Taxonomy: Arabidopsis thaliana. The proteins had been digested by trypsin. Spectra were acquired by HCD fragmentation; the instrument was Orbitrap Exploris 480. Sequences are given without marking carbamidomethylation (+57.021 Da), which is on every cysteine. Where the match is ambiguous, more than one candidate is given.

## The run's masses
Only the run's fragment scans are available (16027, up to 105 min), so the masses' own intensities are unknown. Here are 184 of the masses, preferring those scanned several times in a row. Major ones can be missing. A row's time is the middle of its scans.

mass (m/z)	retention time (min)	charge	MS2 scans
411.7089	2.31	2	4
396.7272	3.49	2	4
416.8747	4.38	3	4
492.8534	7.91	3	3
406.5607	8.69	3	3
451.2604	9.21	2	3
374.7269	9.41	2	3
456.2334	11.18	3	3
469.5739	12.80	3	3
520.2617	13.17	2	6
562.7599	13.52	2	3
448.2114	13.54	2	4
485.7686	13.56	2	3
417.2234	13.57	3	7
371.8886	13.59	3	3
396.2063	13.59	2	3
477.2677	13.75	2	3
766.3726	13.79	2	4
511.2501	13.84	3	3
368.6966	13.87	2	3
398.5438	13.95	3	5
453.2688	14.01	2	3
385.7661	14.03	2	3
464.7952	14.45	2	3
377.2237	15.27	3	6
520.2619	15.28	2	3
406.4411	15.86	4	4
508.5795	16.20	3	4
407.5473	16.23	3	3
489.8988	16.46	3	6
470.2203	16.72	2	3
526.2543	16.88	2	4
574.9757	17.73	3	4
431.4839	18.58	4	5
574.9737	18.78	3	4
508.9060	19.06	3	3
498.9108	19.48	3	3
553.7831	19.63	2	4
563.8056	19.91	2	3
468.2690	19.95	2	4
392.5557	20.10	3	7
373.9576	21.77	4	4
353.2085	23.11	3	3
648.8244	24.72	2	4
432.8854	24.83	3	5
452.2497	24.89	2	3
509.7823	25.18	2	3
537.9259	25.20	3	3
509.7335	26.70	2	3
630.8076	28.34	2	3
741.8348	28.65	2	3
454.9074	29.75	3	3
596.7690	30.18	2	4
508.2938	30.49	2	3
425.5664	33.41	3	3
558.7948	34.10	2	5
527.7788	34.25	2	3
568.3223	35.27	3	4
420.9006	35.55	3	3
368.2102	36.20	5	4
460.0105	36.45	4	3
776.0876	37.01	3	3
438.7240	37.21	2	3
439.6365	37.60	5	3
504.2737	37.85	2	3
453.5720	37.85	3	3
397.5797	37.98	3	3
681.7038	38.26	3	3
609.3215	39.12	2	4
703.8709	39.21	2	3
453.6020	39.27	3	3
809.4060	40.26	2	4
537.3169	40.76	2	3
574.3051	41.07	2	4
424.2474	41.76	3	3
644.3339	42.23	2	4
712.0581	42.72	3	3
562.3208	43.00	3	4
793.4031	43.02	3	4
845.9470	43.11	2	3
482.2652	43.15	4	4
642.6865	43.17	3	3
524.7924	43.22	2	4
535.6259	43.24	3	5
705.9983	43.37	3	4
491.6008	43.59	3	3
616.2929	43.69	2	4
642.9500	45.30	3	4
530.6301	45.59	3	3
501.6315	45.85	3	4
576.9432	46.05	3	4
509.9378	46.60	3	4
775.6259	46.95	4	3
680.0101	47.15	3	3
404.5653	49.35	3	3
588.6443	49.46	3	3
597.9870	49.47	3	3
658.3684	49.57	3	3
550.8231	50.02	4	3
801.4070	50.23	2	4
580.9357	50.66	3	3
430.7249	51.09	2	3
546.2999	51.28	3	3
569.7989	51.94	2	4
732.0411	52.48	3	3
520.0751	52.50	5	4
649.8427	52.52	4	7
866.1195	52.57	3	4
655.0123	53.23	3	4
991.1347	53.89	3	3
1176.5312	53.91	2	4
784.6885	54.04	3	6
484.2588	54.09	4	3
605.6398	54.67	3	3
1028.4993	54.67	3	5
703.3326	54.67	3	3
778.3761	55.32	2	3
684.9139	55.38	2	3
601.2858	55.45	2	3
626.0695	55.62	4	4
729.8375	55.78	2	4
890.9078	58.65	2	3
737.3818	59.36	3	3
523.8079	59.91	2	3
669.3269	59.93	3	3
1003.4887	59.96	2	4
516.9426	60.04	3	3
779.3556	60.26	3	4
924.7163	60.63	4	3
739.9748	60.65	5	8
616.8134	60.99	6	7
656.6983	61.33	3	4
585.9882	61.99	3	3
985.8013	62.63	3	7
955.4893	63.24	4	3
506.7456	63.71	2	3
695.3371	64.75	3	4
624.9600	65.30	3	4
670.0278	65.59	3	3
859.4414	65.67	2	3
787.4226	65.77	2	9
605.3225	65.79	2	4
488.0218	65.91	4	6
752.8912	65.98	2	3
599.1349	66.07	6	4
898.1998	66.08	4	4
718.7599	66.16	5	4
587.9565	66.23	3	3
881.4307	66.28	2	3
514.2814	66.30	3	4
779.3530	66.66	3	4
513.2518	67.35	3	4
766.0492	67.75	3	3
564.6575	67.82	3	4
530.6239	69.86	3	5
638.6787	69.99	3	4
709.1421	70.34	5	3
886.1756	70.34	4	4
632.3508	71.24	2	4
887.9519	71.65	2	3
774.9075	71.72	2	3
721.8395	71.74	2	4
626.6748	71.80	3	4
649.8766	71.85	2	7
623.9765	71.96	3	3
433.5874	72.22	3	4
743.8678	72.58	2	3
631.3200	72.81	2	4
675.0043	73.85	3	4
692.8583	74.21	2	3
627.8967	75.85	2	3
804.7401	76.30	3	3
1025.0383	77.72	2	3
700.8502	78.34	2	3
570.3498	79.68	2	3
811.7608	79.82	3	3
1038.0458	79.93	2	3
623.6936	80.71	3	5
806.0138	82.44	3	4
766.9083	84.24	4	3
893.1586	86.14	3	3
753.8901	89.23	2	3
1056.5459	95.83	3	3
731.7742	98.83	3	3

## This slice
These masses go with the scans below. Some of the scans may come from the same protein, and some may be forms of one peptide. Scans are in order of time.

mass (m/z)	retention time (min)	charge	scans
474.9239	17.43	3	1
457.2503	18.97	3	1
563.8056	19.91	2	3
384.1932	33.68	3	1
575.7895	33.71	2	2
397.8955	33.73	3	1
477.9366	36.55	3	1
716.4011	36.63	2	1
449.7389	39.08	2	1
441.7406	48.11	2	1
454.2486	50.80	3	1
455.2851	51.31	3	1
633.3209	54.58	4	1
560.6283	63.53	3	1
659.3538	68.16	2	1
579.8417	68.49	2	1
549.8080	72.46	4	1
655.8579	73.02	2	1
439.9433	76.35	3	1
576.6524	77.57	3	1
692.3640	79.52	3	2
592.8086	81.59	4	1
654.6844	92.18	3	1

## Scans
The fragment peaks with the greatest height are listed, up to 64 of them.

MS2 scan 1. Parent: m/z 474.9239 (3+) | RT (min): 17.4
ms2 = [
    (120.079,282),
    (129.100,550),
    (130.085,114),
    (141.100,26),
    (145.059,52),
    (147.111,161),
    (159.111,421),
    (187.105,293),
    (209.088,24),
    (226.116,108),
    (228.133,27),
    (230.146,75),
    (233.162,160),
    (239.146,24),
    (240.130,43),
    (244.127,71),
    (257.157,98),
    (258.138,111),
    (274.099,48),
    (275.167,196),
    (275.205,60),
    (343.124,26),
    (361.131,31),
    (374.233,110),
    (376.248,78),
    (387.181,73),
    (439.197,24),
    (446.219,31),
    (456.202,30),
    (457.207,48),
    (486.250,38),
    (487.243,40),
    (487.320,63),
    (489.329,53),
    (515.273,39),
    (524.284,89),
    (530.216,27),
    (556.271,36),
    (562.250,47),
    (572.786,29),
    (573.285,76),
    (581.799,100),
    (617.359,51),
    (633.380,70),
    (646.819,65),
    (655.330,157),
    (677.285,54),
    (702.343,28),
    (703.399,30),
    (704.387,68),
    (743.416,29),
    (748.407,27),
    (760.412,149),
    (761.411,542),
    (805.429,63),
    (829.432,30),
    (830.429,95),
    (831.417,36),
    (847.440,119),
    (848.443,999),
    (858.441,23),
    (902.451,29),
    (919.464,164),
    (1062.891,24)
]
Fragment assignments: 129.100 [y1-H2O], 120.079 [F immonium], 919.464 [y9], 147.111 [y1], 233.162 [a2], 655.330 [y12++], 130.085 [y1-NH3], 581.799 [y11++], 524.284 [y10++], 376.248 [y3], 573.285 [y11-NH3++], 244.127 [b4-NH3++], 633.380 [y6], 646.819 [y12-NH3++], 805.429 [y8], 275.205 [y2], 489.329 [y4], 487.243 [b4-NH3], 515.273 [y10-H2O++], 902.451 [y9-NH3], 572.786 [y11-H2O++], 748.407 [y7]
Ranking:
1) LFDKNGDGSITKK, near certain
Likely interfering peptide: VSGSELVQK, 2+, precursor 473.76. Ions: 187.105 [b2], 275.167 [y2], 374.233 [y3], 487.320 [y4], 760.412 [y7], 847.440 [y8]

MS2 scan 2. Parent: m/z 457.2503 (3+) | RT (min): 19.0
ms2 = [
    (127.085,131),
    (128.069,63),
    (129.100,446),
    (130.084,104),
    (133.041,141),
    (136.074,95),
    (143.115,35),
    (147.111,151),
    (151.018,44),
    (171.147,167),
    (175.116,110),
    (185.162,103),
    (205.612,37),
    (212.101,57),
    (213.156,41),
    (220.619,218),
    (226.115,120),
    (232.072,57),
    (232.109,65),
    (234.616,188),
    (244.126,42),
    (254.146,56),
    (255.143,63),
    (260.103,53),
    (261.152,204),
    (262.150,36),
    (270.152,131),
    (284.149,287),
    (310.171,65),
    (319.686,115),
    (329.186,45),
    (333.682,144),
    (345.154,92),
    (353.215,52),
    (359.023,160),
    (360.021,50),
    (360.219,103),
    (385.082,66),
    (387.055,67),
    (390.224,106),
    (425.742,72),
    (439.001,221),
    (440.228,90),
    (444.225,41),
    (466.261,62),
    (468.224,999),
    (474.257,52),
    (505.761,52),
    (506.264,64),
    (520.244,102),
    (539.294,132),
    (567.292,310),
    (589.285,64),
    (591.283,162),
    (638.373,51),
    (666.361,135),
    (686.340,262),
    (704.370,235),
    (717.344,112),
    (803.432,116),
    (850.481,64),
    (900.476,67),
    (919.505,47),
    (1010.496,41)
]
Fragment assignments: 468.224 [b4], 129.100 [y1-H2O], 567.292 [b5], 284.149 [b5++], 704.370 [y6], 261.152 [y2], 234.616 [b4++], 591.283 [y5], 147.111 [y1], 333.682 [b6++], 133.041 [C(cam) immonium], 666.361 [b6], 539.294 [a5], 803.432 [y7], 390.224 [b7++], 130.084 [y1-NH3], 185.162 [internal VL-CO], 360.219 [y3], 520.244 [y4], 345.154 [internal LAC], 440.228 [a4], 425.742 [b8++], 232.109 [internal CV-CO], 850.481 [b8], 506.264 [b9++ isotope], 232.072 [internal AC], 260.103 [internal CV], 505.761 [b9++], 244.126 [y2-NH3], 213.156 [internal VL], 1010.496 [b9]
Ranking:
1) SRSHVVLACVNK, near certain

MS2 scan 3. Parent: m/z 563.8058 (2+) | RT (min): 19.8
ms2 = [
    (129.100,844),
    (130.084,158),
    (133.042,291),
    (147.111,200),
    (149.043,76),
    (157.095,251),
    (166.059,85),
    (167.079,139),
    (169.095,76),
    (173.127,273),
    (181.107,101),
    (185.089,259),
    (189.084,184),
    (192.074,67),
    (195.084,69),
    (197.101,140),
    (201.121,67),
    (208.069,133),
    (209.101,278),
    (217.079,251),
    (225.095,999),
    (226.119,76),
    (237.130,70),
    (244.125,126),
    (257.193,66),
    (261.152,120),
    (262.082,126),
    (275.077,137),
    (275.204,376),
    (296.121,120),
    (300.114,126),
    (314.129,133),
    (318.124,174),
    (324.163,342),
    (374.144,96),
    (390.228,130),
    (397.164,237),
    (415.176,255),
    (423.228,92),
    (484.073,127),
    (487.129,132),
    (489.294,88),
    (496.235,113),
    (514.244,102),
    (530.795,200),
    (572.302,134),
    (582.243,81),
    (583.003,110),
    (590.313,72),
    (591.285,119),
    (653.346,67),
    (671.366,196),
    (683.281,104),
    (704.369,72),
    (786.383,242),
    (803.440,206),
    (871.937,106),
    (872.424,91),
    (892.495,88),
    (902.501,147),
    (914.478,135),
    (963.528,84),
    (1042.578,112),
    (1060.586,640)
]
Relative to scan 2, the neutral mass is about 243.13 Da lighter. The peaks in common include that scan's y1, y2, y5, y6 and y7. Moved by the same mass: scan 2's b4 to 225.095 (b2 here), b5 to 324.163 (b3 here), b6 to 423.228 (b4 here).
Fragment assignments: 225.095 [b2], 129.100 [y1-H2O], 324.163 [b3], 133.042 [C(cam) immonium], 803.440 [y7], 147.111 [y1], 130.084 [y1-NH3], 902.501 [y8], 197.101 [a2], 244.125 [y2-NH3], 261.152 [y2], 591.285 [y5], 374.144 [internal CVN], 423.228 [b4], 704.369 [y6]
Ranking:
1) SHVVLACVNK, near certain

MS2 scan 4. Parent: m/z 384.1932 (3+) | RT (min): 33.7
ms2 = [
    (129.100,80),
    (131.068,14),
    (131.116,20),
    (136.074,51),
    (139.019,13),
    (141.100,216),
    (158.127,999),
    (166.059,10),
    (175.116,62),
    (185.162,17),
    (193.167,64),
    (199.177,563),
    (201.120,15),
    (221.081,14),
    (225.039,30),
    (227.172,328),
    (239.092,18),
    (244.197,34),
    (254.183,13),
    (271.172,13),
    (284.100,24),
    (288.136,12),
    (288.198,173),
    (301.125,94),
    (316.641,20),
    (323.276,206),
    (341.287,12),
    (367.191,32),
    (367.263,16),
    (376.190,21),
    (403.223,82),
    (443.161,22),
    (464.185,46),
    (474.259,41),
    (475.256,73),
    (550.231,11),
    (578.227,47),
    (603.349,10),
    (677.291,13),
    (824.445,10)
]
Fragment assignments: 288.198 [y2], 301.125 [b2], 403.223 [y3], 175.116 [y1], 136.074 [Y immonium], 578.227 [b4], 464.185 [b3], 474.259 [y4], 271.172 [y2-NH3], 677.291 [b5], 550.231 [a4]
Ranking:
1) YHYNVADIR, toss-up
2) YHYNVADLR, toss-up
The I/L forms fit the peaks equally well.

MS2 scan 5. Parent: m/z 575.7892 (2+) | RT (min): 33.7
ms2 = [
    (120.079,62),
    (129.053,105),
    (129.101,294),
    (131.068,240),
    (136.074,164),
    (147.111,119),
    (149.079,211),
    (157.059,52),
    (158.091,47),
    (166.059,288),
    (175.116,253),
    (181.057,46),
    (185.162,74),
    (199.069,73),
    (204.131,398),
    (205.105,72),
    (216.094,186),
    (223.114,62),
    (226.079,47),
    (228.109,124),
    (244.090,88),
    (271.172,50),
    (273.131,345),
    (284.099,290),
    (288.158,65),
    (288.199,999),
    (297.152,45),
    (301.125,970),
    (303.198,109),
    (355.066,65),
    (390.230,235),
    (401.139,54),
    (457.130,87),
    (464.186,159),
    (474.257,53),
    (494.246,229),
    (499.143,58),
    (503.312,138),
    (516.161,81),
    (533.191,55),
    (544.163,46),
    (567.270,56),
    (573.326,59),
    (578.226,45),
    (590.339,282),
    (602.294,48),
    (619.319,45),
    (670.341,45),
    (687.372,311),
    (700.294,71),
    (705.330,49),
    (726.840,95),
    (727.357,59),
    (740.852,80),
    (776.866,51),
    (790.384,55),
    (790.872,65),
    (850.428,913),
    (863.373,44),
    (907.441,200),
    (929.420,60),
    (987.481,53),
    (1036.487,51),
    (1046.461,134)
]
Fragment assignments: 288.199 [y2], 301.125 [b2], 850.428 [y7], 273.131 [a2], 687.372 [y6], 175.116 [y1], 494.246 [y8++], 136.074 [Y immonium], 464.186 [b3], 573.326 [y5], 987.481 [y8], 474.257 [y4], 271.172 [y2-NH3], 158.091 [y1-NH3], 670.341 [y6-NH3], 578.226 [b4]
Ranking:
1) YHYNVADIR, toss-up
2) YHYNVADLR, toss-up
The I/L forms fit the peaks equally well.

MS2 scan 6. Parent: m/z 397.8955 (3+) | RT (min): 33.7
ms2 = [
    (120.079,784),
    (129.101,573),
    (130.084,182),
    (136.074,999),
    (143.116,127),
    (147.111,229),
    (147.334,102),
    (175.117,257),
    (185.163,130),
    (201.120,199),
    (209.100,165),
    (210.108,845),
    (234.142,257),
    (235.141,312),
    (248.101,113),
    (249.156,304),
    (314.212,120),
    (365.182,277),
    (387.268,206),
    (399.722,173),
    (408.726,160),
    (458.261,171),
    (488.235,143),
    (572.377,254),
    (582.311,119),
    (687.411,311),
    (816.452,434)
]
Fragment assignments: 136.074 [Y immonium], 816.452 [y7], 687.411 [y6], 249.156 [a2], 175.117 [y1], 572.377 [y5], 387.268 [y3], 399.722 [y7-H2O++], 458.261 [y8++], 408.726 [y7++]
Ranking:
1) LYVEDGKIVR, near certain

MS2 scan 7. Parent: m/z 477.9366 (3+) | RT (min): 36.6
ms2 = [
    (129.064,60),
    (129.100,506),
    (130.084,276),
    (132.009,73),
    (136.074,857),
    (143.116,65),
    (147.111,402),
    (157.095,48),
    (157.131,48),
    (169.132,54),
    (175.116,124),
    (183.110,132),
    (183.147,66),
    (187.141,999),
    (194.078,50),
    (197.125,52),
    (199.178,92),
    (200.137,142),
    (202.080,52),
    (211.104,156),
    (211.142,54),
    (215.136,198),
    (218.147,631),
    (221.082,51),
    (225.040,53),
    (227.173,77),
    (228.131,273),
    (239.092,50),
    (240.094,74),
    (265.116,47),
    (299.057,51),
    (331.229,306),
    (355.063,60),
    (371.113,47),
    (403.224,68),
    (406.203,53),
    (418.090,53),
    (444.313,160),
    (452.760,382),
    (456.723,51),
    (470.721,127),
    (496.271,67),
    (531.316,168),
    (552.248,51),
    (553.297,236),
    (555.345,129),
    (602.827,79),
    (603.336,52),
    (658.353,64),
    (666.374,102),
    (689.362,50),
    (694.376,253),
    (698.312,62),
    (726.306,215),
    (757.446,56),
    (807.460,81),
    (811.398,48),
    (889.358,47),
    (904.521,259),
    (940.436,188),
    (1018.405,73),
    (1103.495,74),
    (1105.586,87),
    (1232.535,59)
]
Fragment assignments: 136.074 [Y immonium], 452.760 [y7++], 228.131 [b2], 694.376 [y5], 553.297 [y10++], 531.316 [y4], 211.104 [b2-NH3], 200.137 [a2], 175.116 [y1], 1105.586 [y10], 807.460 [y6], 602.827 [y11++], 403.224 [y3], 496.271 [y8++], 202.080 [internal GGS]
Ranking:
1) VQVGGSPLYKVER, near certain

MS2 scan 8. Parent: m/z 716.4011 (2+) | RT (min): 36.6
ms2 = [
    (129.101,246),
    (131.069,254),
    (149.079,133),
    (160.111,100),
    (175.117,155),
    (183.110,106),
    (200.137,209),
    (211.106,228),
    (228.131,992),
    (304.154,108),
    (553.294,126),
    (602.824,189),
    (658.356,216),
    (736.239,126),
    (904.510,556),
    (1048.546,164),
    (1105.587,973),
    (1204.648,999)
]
Same neutral mass as scan 7, in a different charge state and at about the same time. Recurring here: scan 7's b2, y1, y10, y10++ and y11++.
Fragment assignments: 1204.648 [y11], 228.131 [b2], 1105.587 [y10], 904.510 [y7], 211.106 [b2-NH3], 200.137 [a2], 602.824 [y11++], 175.117 [y1], 553.294 [y10++], 304.154 [y2]
Ranking:
1) VQVGGSPLYKVER, very likely

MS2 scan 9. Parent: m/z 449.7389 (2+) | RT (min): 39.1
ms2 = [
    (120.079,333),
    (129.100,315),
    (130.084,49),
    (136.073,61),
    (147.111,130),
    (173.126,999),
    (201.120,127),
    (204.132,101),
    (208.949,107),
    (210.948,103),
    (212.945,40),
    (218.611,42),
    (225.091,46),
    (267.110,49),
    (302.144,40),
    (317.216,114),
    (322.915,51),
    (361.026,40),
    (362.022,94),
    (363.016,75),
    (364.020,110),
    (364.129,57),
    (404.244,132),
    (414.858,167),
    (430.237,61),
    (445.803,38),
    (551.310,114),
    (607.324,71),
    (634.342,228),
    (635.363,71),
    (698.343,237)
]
Fragment assignments: 173.126 [a2], 120.079 [F immonium], 129.100 [y1-H2O], 698.343 [y6], 634.342 [y6-CH4SO], 404.244 [y4], 147.111 [y1], 201.120 [b2], 317.216 [y3], 551.310 [y5], 204.132 [y2], 130.084 [y1-NH3]
Ranking:
1) TVM[Oxidation]FSLGK, near certain

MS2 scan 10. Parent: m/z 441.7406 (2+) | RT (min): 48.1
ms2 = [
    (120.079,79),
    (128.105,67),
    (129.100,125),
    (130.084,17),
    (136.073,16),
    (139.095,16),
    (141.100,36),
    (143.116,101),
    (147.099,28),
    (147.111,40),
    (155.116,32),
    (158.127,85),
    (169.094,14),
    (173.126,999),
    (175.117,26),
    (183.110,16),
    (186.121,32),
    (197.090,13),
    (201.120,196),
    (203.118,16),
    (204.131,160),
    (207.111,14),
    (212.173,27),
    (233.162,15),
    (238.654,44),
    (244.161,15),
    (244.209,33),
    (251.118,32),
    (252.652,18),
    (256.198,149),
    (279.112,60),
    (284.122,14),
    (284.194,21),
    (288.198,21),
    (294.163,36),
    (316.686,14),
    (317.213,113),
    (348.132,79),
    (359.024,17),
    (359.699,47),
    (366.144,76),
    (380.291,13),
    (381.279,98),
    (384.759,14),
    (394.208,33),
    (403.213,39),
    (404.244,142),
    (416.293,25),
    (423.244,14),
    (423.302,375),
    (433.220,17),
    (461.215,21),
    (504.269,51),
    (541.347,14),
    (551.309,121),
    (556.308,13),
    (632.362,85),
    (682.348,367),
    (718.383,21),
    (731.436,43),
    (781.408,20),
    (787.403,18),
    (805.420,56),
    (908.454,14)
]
Compared with scan 9, this peptide measures about 16.00 Da lighter. The peaks in common include that scan's b2, y1, y2, y3, y4 and y5. Moved by the same mass: scan 9's y6 to 682.348.
Fragment assignments: 173.126 [a2], 682.348 [y6], 201.120 [b2], 204.131 [y2], 404.244 [y4], 129.100 [y1-H2O], 551.309 [y5], 317.213 [y3], 120.079 [F immonium], 348.132 [internal MFS-H2O], 366.144 [internal MFS], 279.112 [internal MF], 147.111 [y1], 186.121 [y2-H2O], 251.118 [internal MF-CO], 461.215 [b4-H2O], 781.408 [y7], 433.220 [p-NH3++], 130.084 [y1-NH3], 183.110 [b2-H2O]
Ranking:
1) TVMFSLGK, near certain

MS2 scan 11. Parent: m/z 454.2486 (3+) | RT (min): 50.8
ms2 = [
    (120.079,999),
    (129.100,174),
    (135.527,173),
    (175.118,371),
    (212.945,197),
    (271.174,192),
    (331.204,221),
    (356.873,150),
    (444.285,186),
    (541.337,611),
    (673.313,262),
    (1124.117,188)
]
Fragment assignments: 120.079 [F immonium], 541.337 [y5], 175.118 [y1], 673.313 [b6], 331.204 [y3], 271.174 [y5++], 444.285 [y4]
Ranking:
1) NRDTVSFPLVGR, very likely

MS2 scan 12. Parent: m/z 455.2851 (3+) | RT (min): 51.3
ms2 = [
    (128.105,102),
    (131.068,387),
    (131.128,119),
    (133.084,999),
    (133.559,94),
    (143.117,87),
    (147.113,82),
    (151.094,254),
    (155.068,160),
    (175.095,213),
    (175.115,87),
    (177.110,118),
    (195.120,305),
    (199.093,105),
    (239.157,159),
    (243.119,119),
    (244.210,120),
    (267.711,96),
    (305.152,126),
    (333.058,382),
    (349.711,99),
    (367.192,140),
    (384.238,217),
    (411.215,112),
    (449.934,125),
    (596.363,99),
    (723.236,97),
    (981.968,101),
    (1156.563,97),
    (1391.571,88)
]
Fragment assignments: 147.113 [y1]
Ranking:
1) [Acetyl]-AGSNILHKIKLK, long shot

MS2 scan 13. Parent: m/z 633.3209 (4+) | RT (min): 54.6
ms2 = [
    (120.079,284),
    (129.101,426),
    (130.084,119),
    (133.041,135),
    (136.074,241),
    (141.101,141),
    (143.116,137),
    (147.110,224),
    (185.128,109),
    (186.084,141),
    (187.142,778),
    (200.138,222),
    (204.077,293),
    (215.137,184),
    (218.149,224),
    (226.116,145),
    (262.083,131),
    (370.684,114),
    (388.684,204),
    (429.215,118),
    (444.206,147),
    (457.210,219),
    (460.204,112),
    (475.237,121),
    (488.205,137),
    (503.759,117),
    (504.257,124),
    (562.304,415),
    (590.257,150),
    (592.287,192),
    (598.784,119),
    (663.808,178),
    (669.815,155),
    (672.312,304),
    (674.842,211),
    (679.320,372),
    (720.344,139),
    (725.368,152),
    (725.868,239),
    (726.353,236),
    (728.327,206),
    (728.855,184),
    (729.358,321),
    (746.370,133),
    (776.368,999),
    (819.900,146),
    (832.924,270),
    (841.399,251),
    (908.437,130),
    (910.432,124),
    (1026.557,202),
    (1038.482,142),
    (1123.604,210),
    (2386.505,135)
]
Fragment assignments: 776.368 [y7], 129.101 [y1-H2O], 679.320 [y6], 729.358 [b13++ isotope], 672.312 [b12++], 120.079 [F immonium], 136.074 [Y immonium], 147.110 [y1], 457.210 [b4], 728.327 [b7], 388.684 [y7++], 592.287 [y5], 728.855 [b13++], 663.808 [b12-NH3++], 590.257 [b11-NH3++], 444.206 [y8-NH3++], 720.344 [b13-NH3++], 488.205 [internal PENF], 598.784 [b11++], 130.084 [y1-NH3]
Ranking:
1) GYVHGDVKPENFLLGQPSTSQEK, very likely

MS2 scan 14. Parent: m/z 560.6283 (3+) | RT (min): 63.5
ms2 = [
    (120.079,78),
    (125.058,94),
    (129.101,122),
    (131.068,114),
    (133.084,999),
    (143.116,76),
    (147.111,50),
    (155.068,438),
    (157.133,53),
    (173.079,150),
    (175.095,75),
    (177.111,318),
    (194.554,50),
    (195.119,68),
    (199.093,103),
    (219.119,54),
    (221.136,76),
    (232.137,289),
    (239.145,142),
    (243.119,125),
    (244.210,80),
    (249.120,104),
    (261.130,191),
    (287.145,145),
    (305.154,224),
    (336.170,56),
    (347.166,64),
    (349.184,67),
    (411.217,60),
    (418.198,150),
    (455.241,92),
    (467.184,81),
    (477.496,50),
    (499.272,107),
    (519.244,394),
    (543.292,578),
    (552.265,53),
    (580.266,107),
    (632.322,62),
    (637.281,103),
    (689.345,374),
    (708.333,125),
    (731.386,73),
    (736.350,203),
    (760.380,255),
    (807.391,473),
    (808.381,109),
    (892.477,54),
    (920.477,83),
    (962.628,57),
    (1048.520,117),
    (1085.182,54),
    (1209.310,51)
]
Fragment assignments: 807.391 [b8], 519.244 [y5], 689.345 [y7], 232.137 [y2], 760.380 [y8], 736.350 [b7], 418.198 [y4], 1048.520 [b11], 580.266 [b5], 637.281 [b6], 920.477 [b9], 467.184 [b4], 347.166 [y3], 632.322 [y6], 336.170 [y7-H2O++], 892.477 [a9]
Ranking:
1) VDDHIGVAIAGLTADGR, near certain

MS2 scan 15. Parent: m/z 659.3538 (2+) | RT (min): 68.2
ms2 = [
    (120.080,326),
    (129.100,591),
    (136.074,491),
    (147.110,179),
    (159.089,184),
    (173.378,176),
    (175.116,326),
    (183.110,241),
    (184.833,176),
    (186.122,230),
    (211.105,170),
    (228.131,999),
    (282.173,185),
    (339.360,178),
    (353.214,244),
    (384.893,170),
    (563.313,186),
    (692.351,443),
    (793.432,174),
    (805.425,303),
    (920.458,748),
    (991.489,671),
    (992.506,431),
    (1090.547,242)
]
Fragment assignments: 228.131 [b2], 920.458 [y8], 991.489 [y9], 692.351 [y6], 175.116 [y1], 805.425 [y7], 1090.547 [y10], 563.313 [y5], 211.105 [b2-NH3]
Ranking:
1) LNVADIESTISR, near certain

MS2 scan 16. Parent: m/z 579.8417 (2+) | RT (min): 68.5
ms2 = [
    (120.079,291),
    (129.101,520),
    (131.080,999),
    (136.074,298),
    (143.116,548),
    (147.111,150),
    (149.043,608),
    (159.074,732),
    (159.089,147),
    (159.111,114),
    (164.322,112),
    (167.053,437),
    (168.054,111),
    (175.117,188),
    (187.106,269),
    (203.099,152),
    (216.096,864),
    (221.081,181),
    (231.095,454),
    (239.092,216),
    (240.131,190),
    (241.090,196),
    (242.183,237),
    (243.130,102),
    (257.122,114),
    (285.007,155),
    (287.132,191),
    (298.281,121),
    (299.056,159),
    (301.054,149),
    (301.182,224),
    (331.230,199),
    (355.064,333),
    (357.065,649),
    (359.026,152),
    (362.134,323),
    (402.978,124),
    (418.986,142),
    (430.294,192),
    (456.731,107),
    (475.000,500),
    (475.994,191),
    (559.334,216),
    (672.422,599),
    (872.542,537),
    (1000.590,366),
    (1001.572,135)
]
Fragment assignments: 131.080 [a2], 216.096 [b3], 159.074 [b2], 672.422 [y6], 872.542 [y8], 129.101 [y1-H2O], 1000.590 [y10], 242.183 [y2-H2O], 559.334 [y5], 331.230 [y3], 430.294 [y4], 287.132 [b4], 147.111 [y1]
Ranking:
1) SAGASILEVALK, near certain

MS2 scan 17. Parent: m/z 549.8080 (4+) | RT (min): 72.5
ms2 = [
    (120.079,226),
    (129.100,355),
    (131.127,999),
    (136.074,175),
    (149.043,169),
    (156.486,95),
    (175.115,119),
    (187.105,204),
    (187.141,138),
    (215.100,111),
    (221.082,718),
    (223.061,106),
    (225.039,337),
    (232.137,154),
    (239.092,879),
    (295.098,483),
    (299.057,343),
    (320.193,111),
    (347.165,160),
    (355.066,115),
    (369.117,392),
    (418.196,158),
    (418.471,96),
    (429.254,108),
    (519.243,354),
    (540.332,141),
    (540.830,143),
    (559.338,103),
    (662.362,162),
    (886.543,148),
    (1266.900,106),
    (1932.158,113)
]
Against scan 14, the neutral mass is about 516.34 Da heavier. The peaks in common include that scan's y2, y3, y4 and y5.
Fragment assignments: 519.243 [y5], 120.079 [F immonium], 662.362 [b12++], 347.165 [y3], 418.196 [y4], 232.137 [y2], 175.115 [y1]
Ranking:
1) KIFKVDDHIGVAIAGLTADGR, very likely

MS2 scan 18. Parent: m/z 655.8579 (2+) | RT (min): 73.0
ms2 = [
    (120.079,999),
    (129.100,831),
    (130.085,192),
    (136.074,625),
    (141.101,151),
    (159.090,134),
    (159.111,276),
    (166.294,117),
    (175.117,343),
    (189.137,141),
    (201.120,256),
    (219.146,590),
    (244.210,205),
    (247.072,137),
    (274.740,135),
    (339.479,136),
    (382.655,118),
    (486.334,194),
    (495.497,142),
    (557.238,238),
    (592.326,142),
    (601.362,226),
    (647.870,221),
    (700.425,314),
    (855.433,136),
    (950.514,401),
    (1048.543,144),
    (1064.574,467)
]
Fragment assignments: 120.079 [F immonium], 136.074 [Y immonium], 219.146 [a2], 1064.574 [y9], 950.514 [y8], 175.117 [y1], 700.425 [y6], 601.362 [y5], 486.334 [y4]
Ranking:
1) VFNSYVDVLVR, near certain

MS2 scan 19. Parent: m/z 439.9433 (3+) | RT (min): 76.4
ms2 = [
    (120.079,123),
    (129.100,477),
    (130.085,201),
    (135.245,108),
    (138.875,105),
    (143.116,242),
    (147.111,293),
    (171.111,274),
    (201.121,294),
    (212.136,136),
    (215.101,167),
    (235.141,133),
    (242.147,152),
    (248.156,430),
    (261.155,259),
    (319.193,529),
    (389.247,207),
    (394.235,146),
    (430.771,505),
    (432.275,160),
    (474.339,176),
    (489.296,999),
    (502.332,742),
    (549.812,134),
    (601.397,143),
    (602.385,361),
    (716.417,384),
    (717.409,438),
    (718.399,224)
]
Fragment assignments: 489.296 [y5], 502.332 [b4], 319.193 [y3], 129.100 [y1-H2O], 717.409 [y7], 248.156 [y2], 716.417 [b6], 602.385 [y6], 147.111 [y1], 171.111 [internal LG], 261.155 [internal LF], 143.116 [internal LG-CO], 389.247 [b3], 130.085 [y1-NH3], 474.339 [a4], 215.101 [internal VD], 432.275 [y4], 242.147 [internal GLA], 601.397 [b5], 120.079 [F immonium]
Ranking:
1) KLFLVDLGLATK, near certain

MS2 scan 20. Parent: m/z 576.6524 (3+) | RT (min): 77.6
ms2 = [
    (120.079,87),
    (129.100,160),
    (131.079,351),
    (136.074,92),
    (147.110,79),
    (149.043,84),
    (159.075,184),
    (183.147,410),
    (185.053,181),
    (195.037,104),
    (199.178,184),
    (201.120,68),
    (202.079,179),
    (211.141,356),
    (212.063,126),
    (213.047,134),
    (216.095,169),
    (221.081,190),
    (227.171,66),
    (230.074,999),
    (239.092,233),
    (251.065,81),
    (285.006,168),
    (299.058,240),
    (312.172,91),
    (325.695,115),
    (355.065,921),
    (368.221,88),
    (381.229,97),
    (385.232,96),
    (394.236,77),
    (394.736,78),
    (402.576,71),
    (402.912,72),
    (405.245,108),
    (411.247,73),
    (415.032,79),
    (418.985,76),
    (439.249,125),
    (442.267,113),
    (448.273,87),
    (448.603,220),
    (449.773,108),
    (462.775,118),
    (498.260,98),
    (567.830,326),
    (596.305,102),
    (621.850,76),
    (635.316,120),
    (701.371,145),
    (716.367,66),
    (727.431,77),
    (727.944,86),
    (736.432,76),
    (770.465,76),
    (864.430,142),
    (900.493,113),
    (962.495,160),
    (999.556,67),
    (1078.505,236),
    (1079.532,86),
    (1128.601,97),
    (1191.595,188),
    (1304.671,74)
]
Compared with scan 16, the neutral mass is about 569.27 Da heavier. The peaks in common include that scan's b2 and b3. Moved by the same mass: that scan's y3 to 900.493 (y7 here), y4 to 999.556 (y8 here), y5 to 1128.601 (y9 here).
Fragment assignments: 131.079 [a2], 159.075 [b2], 216.095 [b3], 900.493 [y7], 1128.601 [y9], 312.172 [y2], 120.079 [F immonium], 999.556 [y8]
Ranking:
1) SAGASILEVALKFEHR, very likely

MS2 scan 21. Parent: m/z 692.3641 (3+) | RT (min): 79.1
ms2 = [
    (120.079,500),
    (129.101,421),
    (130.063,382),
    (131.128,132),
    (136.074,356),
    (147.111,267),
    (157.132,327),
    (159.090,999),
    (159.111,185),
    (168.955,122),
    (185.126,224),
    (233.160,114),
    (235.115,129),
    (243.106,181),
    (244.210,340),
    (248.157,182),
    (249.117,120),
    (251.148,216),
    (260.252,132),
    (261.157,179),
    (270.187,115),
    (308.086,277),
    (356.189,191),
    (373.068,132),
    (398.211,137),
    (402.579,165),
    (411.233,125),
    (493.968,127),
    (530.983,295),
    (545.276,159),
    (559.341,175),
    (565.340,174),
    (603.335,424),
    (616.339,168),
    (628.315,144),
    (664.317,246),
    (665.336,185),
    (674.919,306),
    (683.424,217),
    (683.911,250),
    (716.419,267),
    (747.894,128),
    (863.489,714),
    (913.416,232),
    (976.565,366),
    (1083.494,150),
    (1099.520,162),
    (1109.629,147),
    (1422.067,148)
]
Fragment assignments: 159.090 [W immonium], 863.489 [y7], 120.079 [F immonium], 603.335 [y5], 129.101 [y1-H2O], 976.565 [y8], 157.132 [a2], 147.111 [y1], 716.419 [y6], 913.416 [b8], 185.126 [b2], 356.189 [internal LNQ], 665.336 [b6], 248.157 [y2], 243.106 [internal NQ], 261.157 [internal IF], 235.115 [internal PH], 233.160 [internal IF-CO]
Ranking:
1) IAPHVM[Oxidation]M[Oxidation]TWIFLNQITK, near certain

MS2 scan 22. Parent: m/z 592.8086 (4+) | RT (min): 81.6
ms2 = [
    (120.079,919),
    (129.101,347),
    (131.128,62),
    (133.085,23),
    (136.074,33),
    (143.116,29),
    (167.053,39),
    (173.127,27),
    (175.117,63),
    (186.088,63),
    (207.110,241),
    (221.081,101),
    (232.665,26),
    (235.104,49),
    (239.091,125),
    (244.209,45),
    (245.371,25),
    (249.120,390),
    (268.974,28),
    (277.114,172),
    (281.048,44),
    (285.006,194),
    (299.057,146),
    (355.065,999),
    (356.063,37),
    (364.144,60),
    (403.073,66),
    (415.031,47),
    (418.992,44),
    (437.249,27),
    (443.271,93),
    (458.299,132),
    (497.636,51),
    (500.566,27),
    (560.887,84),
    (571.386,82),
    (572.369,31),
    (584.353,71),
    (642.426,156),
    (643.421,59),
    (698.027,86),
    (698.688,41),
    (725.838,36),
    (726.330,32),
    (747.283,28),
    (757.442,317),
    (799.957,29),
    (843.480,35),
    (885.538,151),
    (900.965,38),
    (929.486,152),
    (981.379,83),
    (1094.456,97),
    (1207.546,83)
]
Fragment assignments: 120.079 [F immonium], 249.120 [a2], 757.442 [y7], 277.114 [b2], 642.426 [y6], 929.486 [y17++], 885.538 [y8], 458.299 [y4], 443.271 [y8++], 698.027 [y19+++], 571.386 [y5], 175.117 [y1], 364.144 [b3], 900.965 [y16++], 843.480 [y15++], 799.957 [y14++]
Ranking:
1) FESFGDSSREDLIKDAILAVR, very likely

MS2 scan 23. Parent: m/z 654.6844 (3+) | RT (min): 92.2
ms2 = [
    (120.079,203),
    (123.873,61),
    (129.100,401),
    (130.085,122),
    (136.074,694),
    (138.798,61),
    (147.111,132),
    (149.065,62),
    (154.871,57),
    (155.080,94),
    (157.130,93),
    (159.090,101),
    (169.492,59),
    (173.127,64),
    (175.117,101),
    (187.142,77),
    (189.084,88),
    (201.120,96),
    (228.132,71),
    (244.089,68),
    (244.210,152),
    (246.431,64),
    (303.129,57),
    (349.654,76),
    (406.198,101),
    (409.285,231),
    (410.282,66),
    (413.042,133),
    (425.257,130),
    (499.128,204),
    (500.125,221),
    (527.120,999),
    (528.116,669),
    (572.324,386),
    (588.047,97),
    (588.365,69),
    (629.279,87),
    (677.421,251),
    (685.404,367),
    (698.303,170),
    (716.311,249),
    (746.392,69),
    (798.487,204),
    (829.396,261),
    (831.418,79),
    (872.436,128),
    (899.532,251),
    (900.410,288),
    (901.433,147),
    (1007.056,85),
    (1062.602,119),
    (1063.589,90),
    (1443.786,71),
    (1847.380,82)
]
Fragment assignments: 136.074 [Y immonium], 572.324 [y4], 685.404 [y5], 829.396 [b7], 899.532 [y7], 716.311 [b6], 798.487 [y6], 120.079 [F immonium], 698.303 [b6-H2O], 425.257 [y3], 1062.602 [y8], 175.117 [y1], 406.198 [b7-H2O++], 629.279 [b5], 349.654 [b6-H2O++]
Ranking:
1) RDDLESLAYTLIFLHR, near certain

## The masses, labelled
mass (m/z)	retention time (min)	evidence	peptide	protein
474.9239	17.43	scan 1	LFDKNGDGSITKK	CML12
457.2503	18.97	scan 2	SRSHVVLACVNK	PAF1 (or a close relative)
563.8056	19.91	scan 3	SHVVLACVNK	PAF1 (or a close relative)
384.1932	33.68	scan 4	YHYNVADIR (I or L uncertain)	non-specific serine/threonine protein kinase (A0A7G2EPX0)
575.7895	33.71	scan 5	YHYNVADIR (I or L uncertain)	non-specific serine/threonine protein kinase (A0A7G2EPX0)
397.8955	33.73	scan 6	LYVEDGKIVR	MUK11.15
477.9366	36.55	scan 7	VQVGGSPLYKVER	non-specific serine/threonine protein kinase (A0A7G2EPX0)
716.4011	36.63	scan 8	VQVGGSPLYKVER	non-specific serine/threonine protein kinase (A0A7G2EPX0)
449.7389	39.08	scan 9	TVM[Oxidation]FSLGK	CML12
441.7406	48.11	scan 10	TVMFSLGK	CML12
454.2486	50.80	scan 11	NRDTVSFPLVGR	MUK11.15
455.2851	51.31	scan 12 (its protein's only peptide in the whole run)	[Acetyl]-AGSNILHKIKLK (only a guess)	At4g28400, if the peptide is right (rests on one peptide)
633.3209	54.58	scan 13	GYVHGDVKPENFLLGQPSTSQEK	non-specific serine/threonine protein kinase (A0A7G2EPX0)
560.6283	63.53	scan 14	VDDHIGVAIAGLTADGR	PAF1 (or a close relative)
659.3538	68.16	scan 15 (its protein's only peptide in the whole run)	LNVADIESTISR	DNAJ heat shock N-terminal domain-containing protein (F4HWD5) (rests on one peptide)
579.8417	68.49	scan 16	SAGASILEVALK	non-specific serine/threonine protein kinase (A0A7G2EPX0)
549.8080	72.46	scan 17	KIFKVDDHIGVAIAGLTADGR	PAF1 (or a close relative)
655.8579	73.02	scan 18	VFNSYVDVLVR	EXO84B
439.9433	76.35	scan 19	KLFLVDLGLATK	non-specific serine/threonine protein kinase (A0A7G2EPX0)
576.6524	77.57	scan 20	SAGASILEVALKFEHR	non-specific serine/threonine protein kinase (A0A7G2EPX0)
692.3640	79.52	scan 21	IAPHVM[Oxidation]M[Oxidation]TWIFLNQITK	DTC
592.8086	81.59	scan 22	FESFGDSSREDLIKDAILAVR	PAF1
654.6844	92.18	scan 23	RDDLESLAYTLIFLHR	non-specific serine/threonine protein kinase (A0A7G2EPX0)

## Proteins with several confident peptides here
- Scans 1, 9 and 10: 2 peptides of Calmodulin-like protein 12 (CML12, P25071). These scans cover residues 19-31 and 124-131 of its 324 residues.
- Scans 2, 3, 14, 17 and 22: 5 peptides of Proteasome subunit alpha type-1-A (PAF1, P34066). These scans cover residues 40-51, 62-82 and 176-196 of its 278 residues. 4 of the peptides could also come from a close relative.
- Scans 4, 5, 7, 8, 13, 16, 19, 20 and 23: 7 peptides of non-specific serine/threonine protein kinase (AT9943_LOCUS10940, A0A7G2EPX0). These scans cover residues 301-313, 336-351, 434-468, 507-522 and 653-661 of its 875 residues.
- Scans 6 and 11: 2 peptides of Nuclear transport factor 2 (NTF2) family protein (MUK11.15, Q9FMC7). These scans cover residues 120-129 and 141-152 of its 178 residues.